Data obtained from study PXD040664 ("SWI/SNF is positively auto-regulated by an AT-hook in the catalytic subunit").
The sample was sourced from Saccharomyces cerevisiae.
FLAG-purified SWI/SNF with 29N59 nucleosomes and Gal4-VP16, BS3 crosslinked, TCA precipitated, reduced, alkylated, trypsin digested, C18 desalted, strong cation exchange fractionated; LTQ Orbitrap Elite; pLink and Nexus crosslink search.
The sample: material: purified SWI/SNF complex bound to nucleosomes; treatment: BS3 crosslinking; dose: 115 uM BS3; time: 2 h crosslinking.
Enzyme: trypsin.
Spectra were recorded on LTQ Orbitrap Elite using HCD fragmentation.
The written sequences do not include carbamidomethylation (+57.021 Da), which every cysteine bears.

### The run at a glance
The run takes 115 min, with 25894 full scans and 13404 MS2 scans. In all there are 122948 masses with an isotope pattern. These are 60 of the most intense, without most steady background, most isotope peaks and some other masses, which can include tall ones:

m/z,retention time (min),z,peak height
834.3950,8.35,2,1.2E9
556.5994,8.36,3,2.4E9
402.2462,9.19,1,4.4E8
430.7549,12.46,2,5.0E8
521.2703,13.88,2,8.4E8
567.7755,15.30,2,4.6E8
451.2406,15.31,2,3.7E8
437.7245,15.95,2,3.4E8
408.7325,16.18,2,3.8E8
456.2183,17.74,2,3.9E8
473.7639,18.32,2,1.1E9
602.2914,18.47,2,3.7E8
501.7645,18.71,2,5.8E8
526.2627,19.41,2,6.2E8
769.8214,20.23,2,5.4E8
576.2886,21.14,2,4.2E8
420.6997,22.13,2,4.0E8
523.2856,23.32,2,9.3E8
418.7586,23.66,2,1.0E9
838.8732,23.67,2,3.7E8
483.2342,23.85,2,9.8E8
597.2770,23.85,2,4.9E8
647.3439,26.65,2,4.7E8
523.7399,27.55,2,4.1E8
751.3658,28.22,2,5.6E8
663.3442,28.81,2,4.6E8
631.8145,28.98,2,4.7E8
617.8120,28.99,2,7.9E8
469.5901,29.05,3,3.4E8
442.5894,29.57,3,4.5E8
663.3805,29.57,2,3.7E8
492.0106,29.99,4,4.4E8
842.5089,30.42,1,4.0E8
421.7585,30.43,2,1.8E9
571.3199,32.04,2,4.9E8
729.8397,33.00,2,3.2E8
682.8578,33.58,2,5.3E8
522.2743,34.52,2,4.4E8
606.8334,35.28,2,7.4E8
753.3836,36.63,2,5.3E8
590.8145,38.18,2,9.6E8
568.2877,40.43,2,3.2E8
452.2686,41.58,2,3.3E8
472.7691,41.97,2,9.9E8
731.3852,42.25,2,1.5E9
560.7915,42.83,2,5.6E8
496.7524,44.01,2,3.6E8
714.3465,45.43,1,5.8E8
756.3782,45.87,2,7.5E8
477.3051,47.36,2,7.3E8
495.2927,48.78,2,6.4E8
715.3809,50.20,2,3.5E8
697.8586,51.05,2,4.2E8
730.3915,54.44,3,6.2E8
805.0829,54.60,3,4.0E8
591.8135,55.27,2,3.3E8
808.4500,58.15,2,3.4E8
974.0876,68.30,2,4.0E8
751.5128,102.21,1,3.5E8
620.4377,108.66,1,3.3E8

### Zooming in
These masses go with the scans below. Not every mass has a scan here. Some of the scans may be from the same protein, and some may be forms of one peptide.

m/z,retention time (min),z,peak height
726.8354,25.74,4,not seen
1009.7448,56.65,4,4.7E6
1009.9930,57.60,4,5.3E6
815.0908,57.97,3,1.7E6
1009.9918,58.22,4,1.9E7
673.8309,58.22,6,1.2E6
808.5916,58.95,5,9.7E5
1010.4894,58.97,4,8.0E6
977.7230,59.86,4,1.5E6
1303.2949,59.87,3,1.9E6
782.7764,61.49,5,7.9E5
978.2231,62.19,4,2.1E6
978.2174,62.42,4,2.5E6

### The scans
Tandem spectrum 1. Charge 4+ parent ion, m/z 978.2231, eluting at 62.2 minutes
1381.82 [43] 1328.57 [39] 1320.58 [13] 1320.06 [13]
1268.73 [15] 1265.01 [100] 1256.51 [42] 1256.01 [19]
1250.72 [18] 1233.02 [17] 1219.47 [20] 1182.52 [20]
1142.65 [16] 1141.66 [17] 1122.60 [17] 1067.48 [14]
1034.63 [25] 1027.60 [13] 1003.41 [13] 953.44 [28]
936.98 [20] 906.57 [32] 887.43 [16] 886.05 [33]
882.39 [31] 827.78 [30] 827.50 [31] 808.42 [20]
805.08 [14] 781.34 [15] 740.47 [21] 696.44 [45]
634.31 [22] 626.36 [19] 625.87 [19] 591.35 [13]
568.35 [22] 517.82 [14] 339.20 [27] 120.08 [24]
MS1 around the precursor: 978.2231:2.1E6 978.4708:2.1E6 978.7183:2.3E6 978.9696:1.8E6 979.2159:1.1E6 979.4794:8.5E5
Explained peaks: 634.31 -> y6, 781.34 -> y7, 882.39 -> y8, 953.44 -> y9, 1067.48 -> y10, 1265.01 -> y24++, 696.44 -> b6, 906.57 -> b8, 1034.63 -> b9, 517.82 -> b9++, 591.35 -> b10++, 1268.73 -> b11, 1381.82 -> b12, 1233.02 -> y24-CH4SO++, 1256.01 -> y24-H2O++, 1256.51 -> y24-NH3++, 339.20 -> b3-NH3, 1250.72 -> b11-H2O, 625.87 -> b11-H2O++, 626.36 -> b11-NH3++, 120.08 -> imm(F)
Proposed peptide: KLNLNLPLQFSLPN[Deamidated]GDNSTTTNTDQN[Deamidated]NATM[Oxidation]GEETAK - 0.20; KLNLNLPLQFSLPN[Deamidated]GDN[Deamidated]STTTNTDQNNATM[Oxidation]GEETAK - 0.15; KLNLNLPLQFSLPN[Deamidated]GDNSTTTN[Deamidated]TDQNNATM[Oxidation]GEETAK - 0.15; KLNLNLPLQFSLPNGDNSTTTNTDQN[Deamidated]NATM[Oxidation]GEETAK as its M+1 isotope - 0.05
Protein: Transcription regulatory protein SNF12 (SNF12, P53628), if the peptide is right

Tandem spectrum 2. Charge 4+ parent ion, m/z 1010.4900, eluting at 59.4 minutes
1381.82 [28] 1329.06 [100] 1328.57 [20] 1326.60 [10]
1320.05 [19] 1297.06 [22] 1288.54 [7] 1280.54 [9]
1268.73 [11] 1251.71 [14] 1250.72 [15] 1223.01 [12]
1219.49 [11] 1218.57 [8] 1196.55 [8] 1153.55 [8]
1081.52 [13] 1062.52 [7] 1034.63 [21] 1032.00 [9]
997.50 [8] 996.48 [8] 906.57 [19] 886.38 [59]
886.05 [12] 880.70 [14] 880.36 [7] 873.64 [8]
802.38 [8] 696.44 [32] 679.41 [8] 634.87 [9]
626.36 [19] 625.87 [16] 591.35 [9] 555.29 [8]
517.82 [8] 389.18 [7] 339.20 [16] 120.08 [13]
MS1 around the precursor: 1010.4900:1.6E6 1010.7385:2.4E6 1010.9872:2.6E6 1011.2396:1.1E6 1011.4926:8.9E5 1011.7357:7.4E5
Explained peaks: 1081.52 -> y10, 1196.55 -> y11, 1223.01 -> y23++, 1328.57 -> y25++, 886.05 -> y25+++, 696.44 -> b6, 906.57 -> b8, 1034.63 -> b9, 517.82 -> b9++, 591.35 -> b10++, 1268.73 -> b11, 634.87 -> b11++, 1381.82 -> b12, 1320.05 -> y25-NH3++, 339.20 -> b3-NH3, 679.41 -> b6-NH3, 1250.72 -> b11-H2O, 1251.71 -> b11-NH3, 625.87 -> b11-H2O++, 626.36 -> b11-NH3++, 120.08 -> imm(F), 1329.06 -> y25++ isotope
Proposed peptide: KLNLNLPLQFSLPNGDNSTTTNTDQNN[Deamidated]ATM[Oxidation]GEETAKK as its M+2 isotope - 0.55; KLNLNLPLQFSLPN[Deamidated]GDNSTTTNTDQNNATM[Oxidation]GEETAKK as its M+2 isotope - 0.10; KLNLNLPLQFSLPNGDN[Deamidated]STTTNTDQNNATM[Oxidation]GEETAKK as its M+2 isotope - 0.05; KLNLNLPLQFSLPNGDNSTTTN[Deamidated]TDQNNATM[Oxidation]GEETAKK as its M+2 isotope - 0.05
Protein: Transcription regulatory protein SNF12 (SNF12, P53628), if the peptide is right

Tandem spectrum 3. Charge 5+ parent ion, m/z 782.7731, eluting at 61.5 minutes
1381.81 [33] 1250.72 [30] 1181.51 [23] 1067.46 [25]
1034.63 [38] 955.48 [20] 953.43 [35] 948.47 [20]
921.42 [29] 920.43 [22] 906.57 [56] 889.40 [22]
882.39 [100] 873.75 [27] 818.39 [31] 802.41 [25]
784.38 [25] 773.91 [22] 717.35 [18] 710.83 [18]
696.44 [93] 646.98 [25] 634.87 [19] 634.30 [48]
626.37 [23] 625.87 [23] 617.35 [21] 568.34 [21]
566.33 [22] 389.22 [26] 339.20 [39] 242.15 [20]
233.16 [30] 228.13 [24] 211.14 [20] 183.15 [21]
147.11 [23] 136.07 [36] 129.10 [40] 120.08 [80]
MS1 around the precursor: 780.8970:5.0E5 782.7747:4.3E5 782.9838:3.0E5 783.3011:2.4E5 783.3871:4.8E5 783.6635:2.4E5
Explained peaks: 147.11 -> y1, 634.30 -> y6, 882.39 -> y8, 953.43 -> y9, 1067.46 -> y10, 1181.51 -> y11, 696.44 -> b6, 906.57 -> b8, 1034.63 -> b9, 634.87 -> b11++, 1381.81 -> b12, 129.10 -> y1-H2O, 818.39 -> y8-CH4SO, 339.20 -> b3-NH3, 566.33 -> b5-NH3, 1250.72 -> b11-H2O, 625.87 -> b11-H2O++, 626.37 -> b11-NH3++, 183.15 -> int(LP-CO), 211.14 -> int(LP), 228.13 -> int(LN), 242.15 -> int(LQ), 389.22 -> int(LQF), 120.08 -> imm(F)
Proposed peptide: KLNLNLPLQFSLPN[Deamidated]GDNSTTTNTDQNNATM[Oxidation]GEETAK as its M+1 isotope - 0.20; KLNLNLPLQFSLPN[Deamidated]GDN[Deamidated]STTTNTDQNNATM[Oxidation]GEETAK - 0.20; KLNLNLPLQFSLPN[Deamidated]GDNSTTTN[Deamidated]TDQNNATM[Oxidation]GEETAK - 0.20; KLNLNLPLQFSLPN[Deamidated]GDNSTTTNTDQ[Deamidated]NNATM[Oxidation]GEETAK - 0.10
Protein: Transcription regulatory protein SNF12 (SNF12, P53628), if the peptide is right

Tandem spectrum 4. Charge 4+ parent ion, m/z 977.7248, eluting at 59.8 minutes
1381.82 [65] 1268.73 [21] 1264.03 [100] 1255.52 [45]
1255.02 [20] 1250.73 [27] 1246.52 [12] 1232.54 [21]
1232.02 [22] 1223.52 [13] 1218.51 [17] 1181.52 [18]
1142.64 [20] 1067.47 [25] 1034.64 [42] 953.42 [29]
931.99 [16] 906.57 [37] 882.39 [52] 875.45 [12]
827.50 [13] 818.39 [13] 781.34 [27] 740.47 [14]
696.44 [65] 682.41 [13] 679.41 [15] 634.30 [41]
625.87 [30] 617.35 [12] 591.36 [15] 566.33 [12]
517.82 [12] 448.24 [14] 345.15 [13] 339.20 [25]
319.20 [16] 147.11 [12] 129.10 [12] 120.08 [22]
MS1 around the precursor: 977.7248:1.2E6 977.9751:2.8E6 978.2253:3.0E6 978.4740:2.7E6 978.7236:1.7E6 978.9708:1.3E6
Explained peaks: 147.11 -> y1, 319.20 -> y3, 448.24 -> y4, 634.30 -> y6, 781.34 -> y7, 882.39 -> y8, 953.42 -> y9, 1067.47 -> y10, 1181.52 -> y11, 1264.03 -> y24++, 696.44 -> b6, 906.57 -> b8, 1034.64 -> b9, 517.82 -> b9++, 591.36 -> b10++, 1268.73 -> b11, 1381.82 -> b12, 129.10 -> y1-H2O, 818.39 -> y8-CH4SO, 1232.02 -> y24-CH4SO++, 1255.02 -> y24-H2O++, 1255.52 -> y24-NH3++, 339.20 -> b3-NH3, 566.33 -> b5-NH3, 679.41 -> b6-NH3, 1250.73 -> b11-H2O, 625.87 -> b11-H2O++, 682.41 -> b12-H2O++, 120.08 -> imm(F)
Proposed peptide: KLNLNLPLQFSLPNGDNSTTTNTDQNNATM[Oxidation]GEETAK - 0.90
Protein: Transcription regulatory protein SNF12 (SNF12, P53628)

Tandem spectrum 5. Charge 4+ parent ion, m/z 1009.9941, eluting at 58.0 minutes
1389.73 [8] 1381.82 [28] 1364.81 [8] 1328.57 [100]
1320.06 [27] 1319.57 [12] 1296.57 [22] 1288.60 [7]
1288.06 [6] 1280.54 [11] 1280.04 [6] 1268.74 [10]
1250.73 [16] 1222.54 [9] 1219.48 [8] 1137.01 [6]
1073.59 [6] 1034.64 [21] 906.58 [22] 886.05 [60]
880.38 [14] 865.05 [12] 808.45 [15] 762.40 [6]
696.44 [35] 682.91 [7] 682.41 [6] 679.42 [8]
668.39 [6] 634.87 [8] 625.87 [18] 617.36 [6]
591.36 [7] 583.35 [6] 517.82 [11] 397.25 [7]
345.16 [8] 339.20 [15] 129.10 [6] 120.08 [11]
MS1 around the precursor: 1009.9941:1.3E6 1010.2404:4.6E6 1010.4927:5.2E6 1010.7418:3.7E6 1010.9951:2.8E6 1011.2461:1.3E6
Relative to scan 4, this peptide measures about 129.08 Da heavier. Shared peaks include scan 4's b6, b8, b9, b9++, b10++, b11 and b12. Shifted by that mass, divided by the ion's charge: scan 4's y24++ to 1328.57 (y25++ here).
Explained peaks: 762.40 -> y7, 1222.54 -> y23++, 1280.04 -> y24++, 1328.57 -> y25++, 886.05 -> y25+++, 583.35 -> b5, 696.44 -> b6, 397.25 -> b7++, 906.58 -> b8, 1034.64 -> b9, 517.82 -> b9++, 591.36 -> b10++, 1268.74 -> b11, 634.87 -> b11++, 1381.82 -> b12, 129.10 -> y1-H2O, 1296.57 -> y25-CH4SO++, 1319.57 -> y25-H2O++, 1320.06 -> y25-NH3++, 339.20 -> b3-NH3, 679.42 -> b6-NH3, 1250.73 -> b11-H2O, 625.87 -> b11-H2O++, 682.41 -> b12-H2O++, 120.08 -> imm(F), 682.91 -> b12-H2O++ isotope, 1280.54 -> y24++ isotope
Proposed peptide: KLNLNLPLQFSLPN[Deamidated]GDNSTTTNTDQNNATM[Oxidation]GEETAKK - 0.55; KLNLNLPLQFSLPNGDN[Deamidated]STTTNTDQNNATM[Oxidation]GEETAKK - 0.05; KLNLNLPLQFSLPNGDNSTTTN[Deamidated]TDQNNATM[Oxidation]GEETAKK - 0.05; KLNLNLPLQFSLPNGDNSTTTNTDQNN[Deamidated]ATM[Oxidation]GEETAKK - 0.05
Protein: Transcription regulatory protein SNF12 (SNF12, P53628), if the peptide is right

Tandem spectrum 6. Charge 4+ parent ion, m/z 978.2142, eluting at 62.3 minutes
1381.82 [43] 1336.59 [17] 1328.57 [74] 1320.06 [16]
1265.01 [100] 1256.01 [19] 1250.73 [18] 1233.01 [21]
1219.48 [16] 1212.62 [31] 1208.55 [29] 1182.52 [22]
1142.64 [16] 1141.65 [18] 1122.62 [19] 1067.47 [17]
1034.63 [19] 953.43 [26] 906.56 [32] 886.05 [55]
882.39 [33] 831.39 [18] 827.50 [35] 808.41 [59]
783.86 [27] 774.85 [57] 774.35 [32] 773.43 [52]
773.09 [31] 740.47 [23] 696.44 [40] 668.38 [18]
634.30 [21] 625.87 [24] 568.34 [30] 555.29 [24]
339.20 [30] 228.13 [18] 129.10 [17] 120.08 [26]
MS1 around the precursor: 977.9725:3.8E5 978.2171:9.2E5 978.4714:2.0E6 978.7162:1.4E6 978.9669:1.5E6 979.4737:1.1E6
Explained peaks: 634.30 -> y6, 882.39 -> y8, 953.43 -> y9, 1067.47 -> y10, 1265.01 -> y24++, 696.44 -> b6, 1034.63 -> b9, 1381.82 -> b12, 129.10 -> y1-H2O, 1233.01 -> y24-CH4SO++, 1256.01 -> y24-H2O++, 339.20 -> b3-NH3, 1250.73 -> b11-H2O, 625.87 -> b11-H2O++, 120.08 -> imm(F)
Proposed peptide: KLNLNLPLQFSLPN[Deamidated]GDNSTTTNTDQN[Deamidated]NATM[Oxidation]GEETAK - 0.15; KLNLNLPLQFSLPN[Deamidated]GDN[Deamidated]STTTNTDQNNATM[Oxidation]GEETAK - 0.10; KLNLNLPLQFSLPN[Deamidated]GDNSTTTN[Deamidated]TDQNNATM[Oxidation]GEETAK - 0.10
Protein: Transcription regulatory protein SNF12 (SNF12, P53628), if the peptide is right

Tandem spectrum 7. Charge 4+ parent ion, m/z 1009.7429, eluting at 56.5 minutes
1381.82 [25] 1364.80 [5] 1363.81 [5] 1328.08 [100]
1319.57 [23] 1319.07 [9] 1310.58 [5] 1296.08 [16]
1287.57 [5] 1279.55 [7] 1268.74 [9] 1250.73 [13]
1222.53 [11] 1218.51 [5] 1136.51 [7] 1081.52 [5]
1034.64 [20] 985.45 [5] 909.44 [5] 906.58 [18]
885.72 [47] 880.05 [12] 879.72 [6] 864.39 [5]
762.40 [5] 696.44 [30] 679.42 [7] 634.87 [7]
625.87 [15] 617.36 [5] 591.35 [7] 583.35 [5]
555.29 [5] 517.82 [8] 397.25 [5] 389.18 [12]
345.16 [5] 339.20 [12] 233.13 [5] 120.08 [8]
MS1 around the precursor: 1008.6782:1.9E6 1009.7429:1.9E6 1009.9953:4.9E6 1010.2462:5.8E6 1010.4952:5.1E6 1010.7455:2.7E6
Against scan 4, the neutral mass is about 128.07 Da heavier. The peaks in common include that scan's b6, b8, b9, b9++, b10++, b11 and b12. Moved by the same mass, divided by the ion's charge: scan 4's y24++ to 1328.08 (y25++ here).
Explained peaks: 762.40 -> y7, 909.44 -> y8, 1081.52 -> y10, 985.45 -> y18++, 1136.51 -> y21++, 1222.53 -> y23++, 1279.55 -> y24++, 1328.08 -> y25++, 885.72 -> y25+++, 583.35 -> b5, 696.44 -> b6, 397.25 -> b7++, 906.58 -> b8, 1034.64 -> b9, 517.82 -> b9++, 591.35 -> b10++, 1268.74 -> b11, 634.87 -> b11++, 1381.82 -> b12, 1296.08 -> y25-CH4SO++, 1319.07 -> y25-H2O++, 1319.57 -> y25-NH3++, 339.20 -> b3-NH3, 679.42 -> b6-NH3, 1250.73 -> b11-H2O, 625.87 -> b11-H2O++, 1363.81 -> b12-H2O, 1364.80 -> b12-NH3, 120.08 -> imm(F)
Proposed peptide: KLNLNLPLQFSLPNGDNSTTTNTDQNNATM[Oxidation]GEETAKK - 0.90
Protein: Transcription regulatory protein SNF12 (SNF12, P53628)

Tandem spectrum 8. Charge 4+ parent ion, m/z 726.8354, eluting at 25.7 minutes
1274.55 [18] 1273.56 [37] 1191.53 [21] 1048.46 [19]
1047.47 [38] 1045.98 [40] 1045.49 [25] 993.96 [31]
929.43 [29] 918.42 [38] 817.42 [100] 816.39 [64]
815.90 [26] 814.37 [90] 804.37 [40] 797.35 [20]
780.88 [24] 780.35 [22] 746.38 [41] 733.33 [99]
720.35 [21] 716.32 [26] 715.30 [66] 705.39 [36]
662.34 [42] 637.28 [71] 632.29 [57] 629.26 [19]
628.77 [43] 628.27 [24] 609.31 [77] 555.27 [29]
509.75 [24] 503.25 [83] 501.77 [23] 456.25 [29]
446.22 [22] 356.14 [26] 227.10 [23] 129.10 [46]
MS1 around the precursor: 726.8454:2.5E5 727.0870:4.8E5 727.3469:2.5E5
Explained peaks: 446.22 -> y4, 503.25 -> y5, 632.29 -> y6, 733.33 -> y7, 804.37 -> y8, 918.42 -> y9, 1047.47 -> y10, 1273.56 -> y12, 637.28 -> y12++, 1045.98 -> y20++, 715.30 -> b6, 814.37 -> b7, 780.88 -> b14++, 816.39 -> b15++, 929.43 -> b17++, 993.96 -> b18++, 129.10 -> y1-H2O, 716.32 -> y7-NH3, 628.27 -> y12-H2O++, 628.77 -> y12-NH3++, 797.35 -> b7-NH3
Proposed peptide: NKENDNVPSTKFN[Deamidated]AAPEENATEGPSDK - 0.80
Protein: Transcription regulatory protein SNF12 (SNF12, P53628), if the peptide is right

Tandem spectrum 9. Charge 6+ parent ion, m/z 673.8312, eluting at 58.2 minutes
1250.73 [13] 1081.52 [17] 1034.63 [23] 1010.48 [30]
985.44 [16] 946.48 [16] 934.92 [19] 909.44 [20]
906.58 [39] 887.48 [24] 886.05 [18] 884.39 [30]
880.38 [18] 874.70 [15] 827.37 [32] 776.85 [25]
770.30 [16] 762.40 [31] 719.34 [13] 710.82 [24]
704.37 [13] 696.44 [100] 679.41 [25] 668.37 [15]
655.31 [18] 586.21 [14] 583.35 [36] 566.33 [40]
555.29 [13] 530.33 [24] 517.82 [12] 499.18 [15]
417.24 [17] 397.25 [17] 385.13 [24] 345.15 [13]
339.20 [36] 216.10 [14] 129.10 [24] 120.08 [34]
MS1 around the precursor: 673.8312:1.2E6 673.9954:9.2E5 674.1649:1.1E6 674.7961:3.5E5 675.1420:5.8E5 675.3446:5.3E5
Explained peaks: 762.40 -> y7, 909.44 -> y8, 1010.48 -> y9, 1081.52 -> y10, 655.31 -> y12++, 719.34 -> y13++, 776.85 -> y14++, 827.37 -> y15++, 884.39 -> y16++, 934.92 -> y17++, 985.44 -> y18++, 886.05 -> y25+++, 583.35 -> b5, 696.44 -> b6, 397.25 -> b7++, 906.58 -> b8, 1034.63 -> b9, 517.82 -> b9++, 129.10 -> y1-H2O, 946.48 -> y9-CH4SO, 710.82 -> y13-NH3++, 339.20 -> b3-NH3, 566.33 -> b5-NH3, 679.41 -> b6-NH3, 1250.73 -> b11-H2O, 216.10 -> int(TN), 385.13 -> int(PN[Deamidated]GD), 499.18 -> int(PN[Deamidated]GDN), 586.21 -> int(PN[Deamidated]GDNS), 120.08 -> imm(F)
Proposed peptide: KLNLNLPLQFSLPN[Deamidated]GDNSTTTNTDQNNATM[Oxidation]GEETAKK as its M+1 isotope - 0.65; KLNLNLPLQFSLPNGDNSTTTNTDQNNATM[Oxidation]GEETAKK as its M+2 isotope - 0.15; KLNLNLPLQFSLPNGDN[Deamidated]STTTNTDQNNATM[Oxidation]GEETAKK as its M+1 isotope - 0.10
Protein: Transcription regulatory protein SNF12 (SNF12, P53628)

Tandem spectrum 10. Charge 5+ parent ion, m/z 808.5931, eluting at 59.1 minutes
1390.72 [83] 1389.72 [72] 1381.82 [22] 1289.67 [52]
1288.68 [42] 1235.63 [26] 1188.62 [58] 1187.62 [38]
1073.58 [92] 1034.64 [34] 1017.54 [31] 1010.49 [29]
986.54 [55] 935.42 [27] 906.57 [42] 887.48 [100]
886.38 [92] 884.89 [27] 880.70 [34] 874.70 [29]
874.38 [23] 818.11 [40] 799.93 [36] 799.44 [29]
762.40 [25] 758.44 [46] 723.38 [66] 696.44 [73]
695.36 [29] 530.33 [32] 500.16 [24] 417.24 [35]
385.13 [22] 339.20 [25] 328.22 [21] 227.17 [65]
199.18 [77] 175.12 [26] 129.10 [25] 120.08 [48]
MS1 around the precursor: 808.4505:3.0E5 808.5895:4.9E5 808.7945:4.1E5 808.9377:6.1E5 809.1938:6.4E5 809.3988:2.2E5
Explained peaks: 762.40 -> y7, 1010.49 -> y9, 884.89 -> y16++, 935.42 -> y17++, 696.44 -> b6, 906.57 -> b8, 1034.64 -> b9, 1381.82 -> b12, 129.10 -> y1-H2O, 339.20 -> b3-NH3, 120.08 -> imm(F)
Proposed peptide: KLNLNLPLQFSLPNGDNSTTTN[Deamidated]TDQNNATM[Oxidation]GEETAKK as its M+2 isotope - 0.15; KLNLNLPLQFSLPNGDNSTTTNTDQN[Deamidated]NATM[Oxidation]GEETAKK as its M+2 isotope - 0.15; KLNLNLPLQFSLPNGDNSTTTNTDQNN[Deamidated]ATM[Oxidation]GEETAKK as its M+2 isotope - 0.15; KLNLNLPLQFSLPN[Deamidated]GDNSTTTNTDQNNATM[Oxidation]GEETAKK as its M+2 isotope - 0.05
Protein: Transcription regulatory protein SNF12 (SNF12, P53628), if the peptide is right

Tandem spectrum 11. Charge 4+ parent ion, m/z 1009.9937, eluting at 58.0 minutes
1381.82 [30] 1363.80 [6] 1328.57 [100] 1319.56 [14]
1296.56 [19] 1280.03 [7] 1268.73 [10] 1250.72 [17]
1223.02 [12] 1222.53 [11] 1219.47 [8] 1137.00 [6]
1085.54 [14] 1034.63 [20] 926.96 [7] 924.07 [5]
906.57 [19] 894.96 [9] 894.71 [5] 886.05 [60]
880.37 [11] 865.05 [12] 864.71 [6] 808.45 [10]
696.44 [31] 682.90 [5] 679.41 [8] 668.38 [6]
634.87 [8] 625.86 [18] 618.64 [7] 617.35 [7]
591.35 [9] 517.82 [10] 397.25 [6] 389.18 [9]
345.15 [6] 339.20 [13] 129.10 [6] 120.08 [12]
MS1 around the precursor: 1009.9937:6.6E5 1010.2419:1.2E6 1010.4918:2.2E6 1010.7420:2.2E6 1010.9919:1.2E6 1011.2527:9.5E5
Explained peaks: 1222.53 -> y23++, 1280.03 -> y24++, 1328.57 -> y25++, 886.05 -> y25+++, 696.44 -> b6, 397.25 -> b7++, 906.57 -> b8, 1034.63 -> b9, 517.82 -> b9++, 591.35 -> b10++, 1268.73 -> b11, 634.87 -> b11++, 1381.82 -> b12, 129.10 -> y1-H2O, 1296.56 -> y25-CH4SO++, 1319.56 -> y25-H2O++, 339.20 -> b3-NH3, 679.41 -> b6-NH3, 1250.72 -> b11-H2O, 625.86 -> b11-H2O++, 1363.80 -> b12-H2O, 682.90 -> b12-NH3++, 120.08 -> imm(F)
Proposed peptide: KLNLNLPLQFSLPN[Deamidated]GDNSTTTNTDQNNATM[Oxidation]GEETAKK - 0.20; KLNLNLPLQFSLPNGDN[Deamidated]STTTNTDQNNATM[Oxidation]GEETAKK - 0.15; KLNLNLPLQFSLPNGDNSTTTN[Deamidated]TDQNNATM[Oxidation]GEETAKK - 0.15; KLNLNLPLQFSLPNGDNSTTTNTDQNN[Deamidated]ATM[Oxidation]GEETAKK - 0.15
Protein: Transcription regulatory protein SNF12 (SNF12, P53628), if the peptide is right

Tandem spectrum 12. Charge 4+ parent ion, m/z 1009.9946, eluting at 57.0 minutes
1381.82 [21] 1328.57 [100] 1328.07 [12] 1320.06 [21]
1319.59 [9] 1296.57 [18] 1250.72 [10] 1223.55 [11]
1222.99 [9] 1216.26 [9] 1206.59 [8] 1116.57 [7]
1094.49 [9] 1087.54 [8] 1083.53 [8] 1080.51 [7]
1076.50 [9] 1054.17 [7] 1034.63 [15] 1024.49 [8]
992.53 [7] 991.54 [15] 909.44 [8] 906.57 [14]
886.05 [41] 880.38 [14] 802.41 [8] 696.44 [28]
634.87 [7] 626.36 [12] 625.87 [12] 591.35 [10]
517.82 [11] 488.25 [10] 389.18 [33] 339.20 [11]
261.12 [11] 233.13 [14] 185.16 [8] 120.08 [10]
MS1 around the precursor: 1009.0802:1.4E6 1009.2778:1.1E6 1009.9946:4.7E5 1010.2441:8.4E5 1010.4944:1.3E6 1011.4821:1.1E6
Explained peaks: 909.44 -> y8, 1328.57 -> y25++, 886.05 -> y25+++, 696.44 -> b6, 906.57 -> b8, 1034.63 -> b9, 517.82 -> b9++, 591.35 -> b10++, 634.87 -> b11++, 1381.82 -> b12, 1296.57 -> y25-CH4SO++, 1320.06 -> y25-NH3++, 339.20 -> b3-NH3, 1250.72 -> b11-H2O, 625.87 -> b11-H2O++, 626.36 -> b11-NH3++, 120.08 -> imm(F)
Proposed peptide: KLNLNLPLQFSLPN[Deamidated]GDNSTTTNTDQNNATM[Oxidation]GEETAKK - 0.30; KLNLNLPLQFSLPNGDNSTTTNTDQNNATM[Oxidation]GEETAKK as its M+1 isotope - 0.05; KLNLNLPLQFSLPNGDN[Deamidated]STTTNTDQNNATM[Oxidation]GEETAKK - 0.05; KLNLNLPLQFSLPNGDNSTTTN[Deamidated]TDQNNATM[Oxidation]GEETAKK - 0.05
Protein: Transcription regulatory protein SNF12 (SNF12, P53628), if the peptide is right

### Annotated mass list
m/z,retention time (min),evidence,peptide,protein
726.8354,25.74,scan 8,NKENDNVPSTKFN[Deamidated]AAPEENATEGPSDK (uncertain),"SNF12, if the peptide is right"
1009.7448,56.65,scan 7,KLNLNLPLQFSLPNGDNSTTTNTDQNNATM[Oxidation]GEETAKK,SNF12
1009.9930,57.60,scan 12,KLNLNLPLQFSLPN[Deamidated]GDNSTTTNTDQNNATM[Oxidation]GEETAKK (only a guess),"SNF12, if the peptide is right"
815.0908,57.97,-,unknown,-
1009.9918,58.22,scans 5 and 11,KLNLNLPLQFSLPN[Deamidated]GDNSTTTNTDQNNATM[Oxidation]GEETAKK (uncertain),"SNF12, if the peptide is right"
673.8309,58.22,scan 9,KLNLNLPLQFSLPN[Deamidated]GDNSTTTNTDQNNATM[Oxidation]GEETAKK as its M+1 isotope (uncertain),SNF12
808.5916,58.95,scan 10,KLNLNLPLQFSLPNGDNSTTTN[Deamidated]TDQNNATM[Oxidation]GEETAKK as its M+2 isotope (only a guess),"SNF12, if the peptide is right"
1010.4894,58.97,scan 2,KLNLNLPLQFSLPNGDNSTTTNTDQNN[Deamidated]ATM[Oxidation]GEETAKK as its M+2 isotope (uncertain),"SNF12, if the peptide is right"
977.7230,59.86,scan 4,KLNLNLPLQFSLPNGDNSTTTNTDQNNATM[Oxidation]GEETAK,SNF12
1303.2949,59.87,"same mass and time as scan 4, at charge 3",KLNLNLPLQFSLPNGDNSTTTNTDQNNATM[Oxidation]GEETAK,SNF12
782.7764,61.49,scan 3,KLNLNLPLQFSLPN[Deamidated]GDNSTTTNTDQNNATM[Oxidation]GEETAK as its M+1 isotope (only a guess),"SNF12, if the peptide is right"
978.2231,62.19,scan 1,KLNLNLPLQFSLPN[Deamidated]GDNSTTTNTDQN[Deamidated]NATM[Oxidation]GEETAK (only a guess),"SNF12, if the peptide is right"
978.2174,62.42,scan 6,KLNLNLPLQFSLPN[Deamidated]GDNSTTTNTDQN[Deamidated]NATM[Oxidation]GEETAK (only a guess),"SNF12, if the peptide is right"

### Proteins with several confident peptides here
- Scans 4, 7 and 9: 2 peptides of Transcription regulatory protein SNF12 (SNF12, P53628). These scans cover residues 218-254 of its 566 residues. Scans 1, 2, 3, 5, 6, 8, 10, 11 and 12 may belong here too.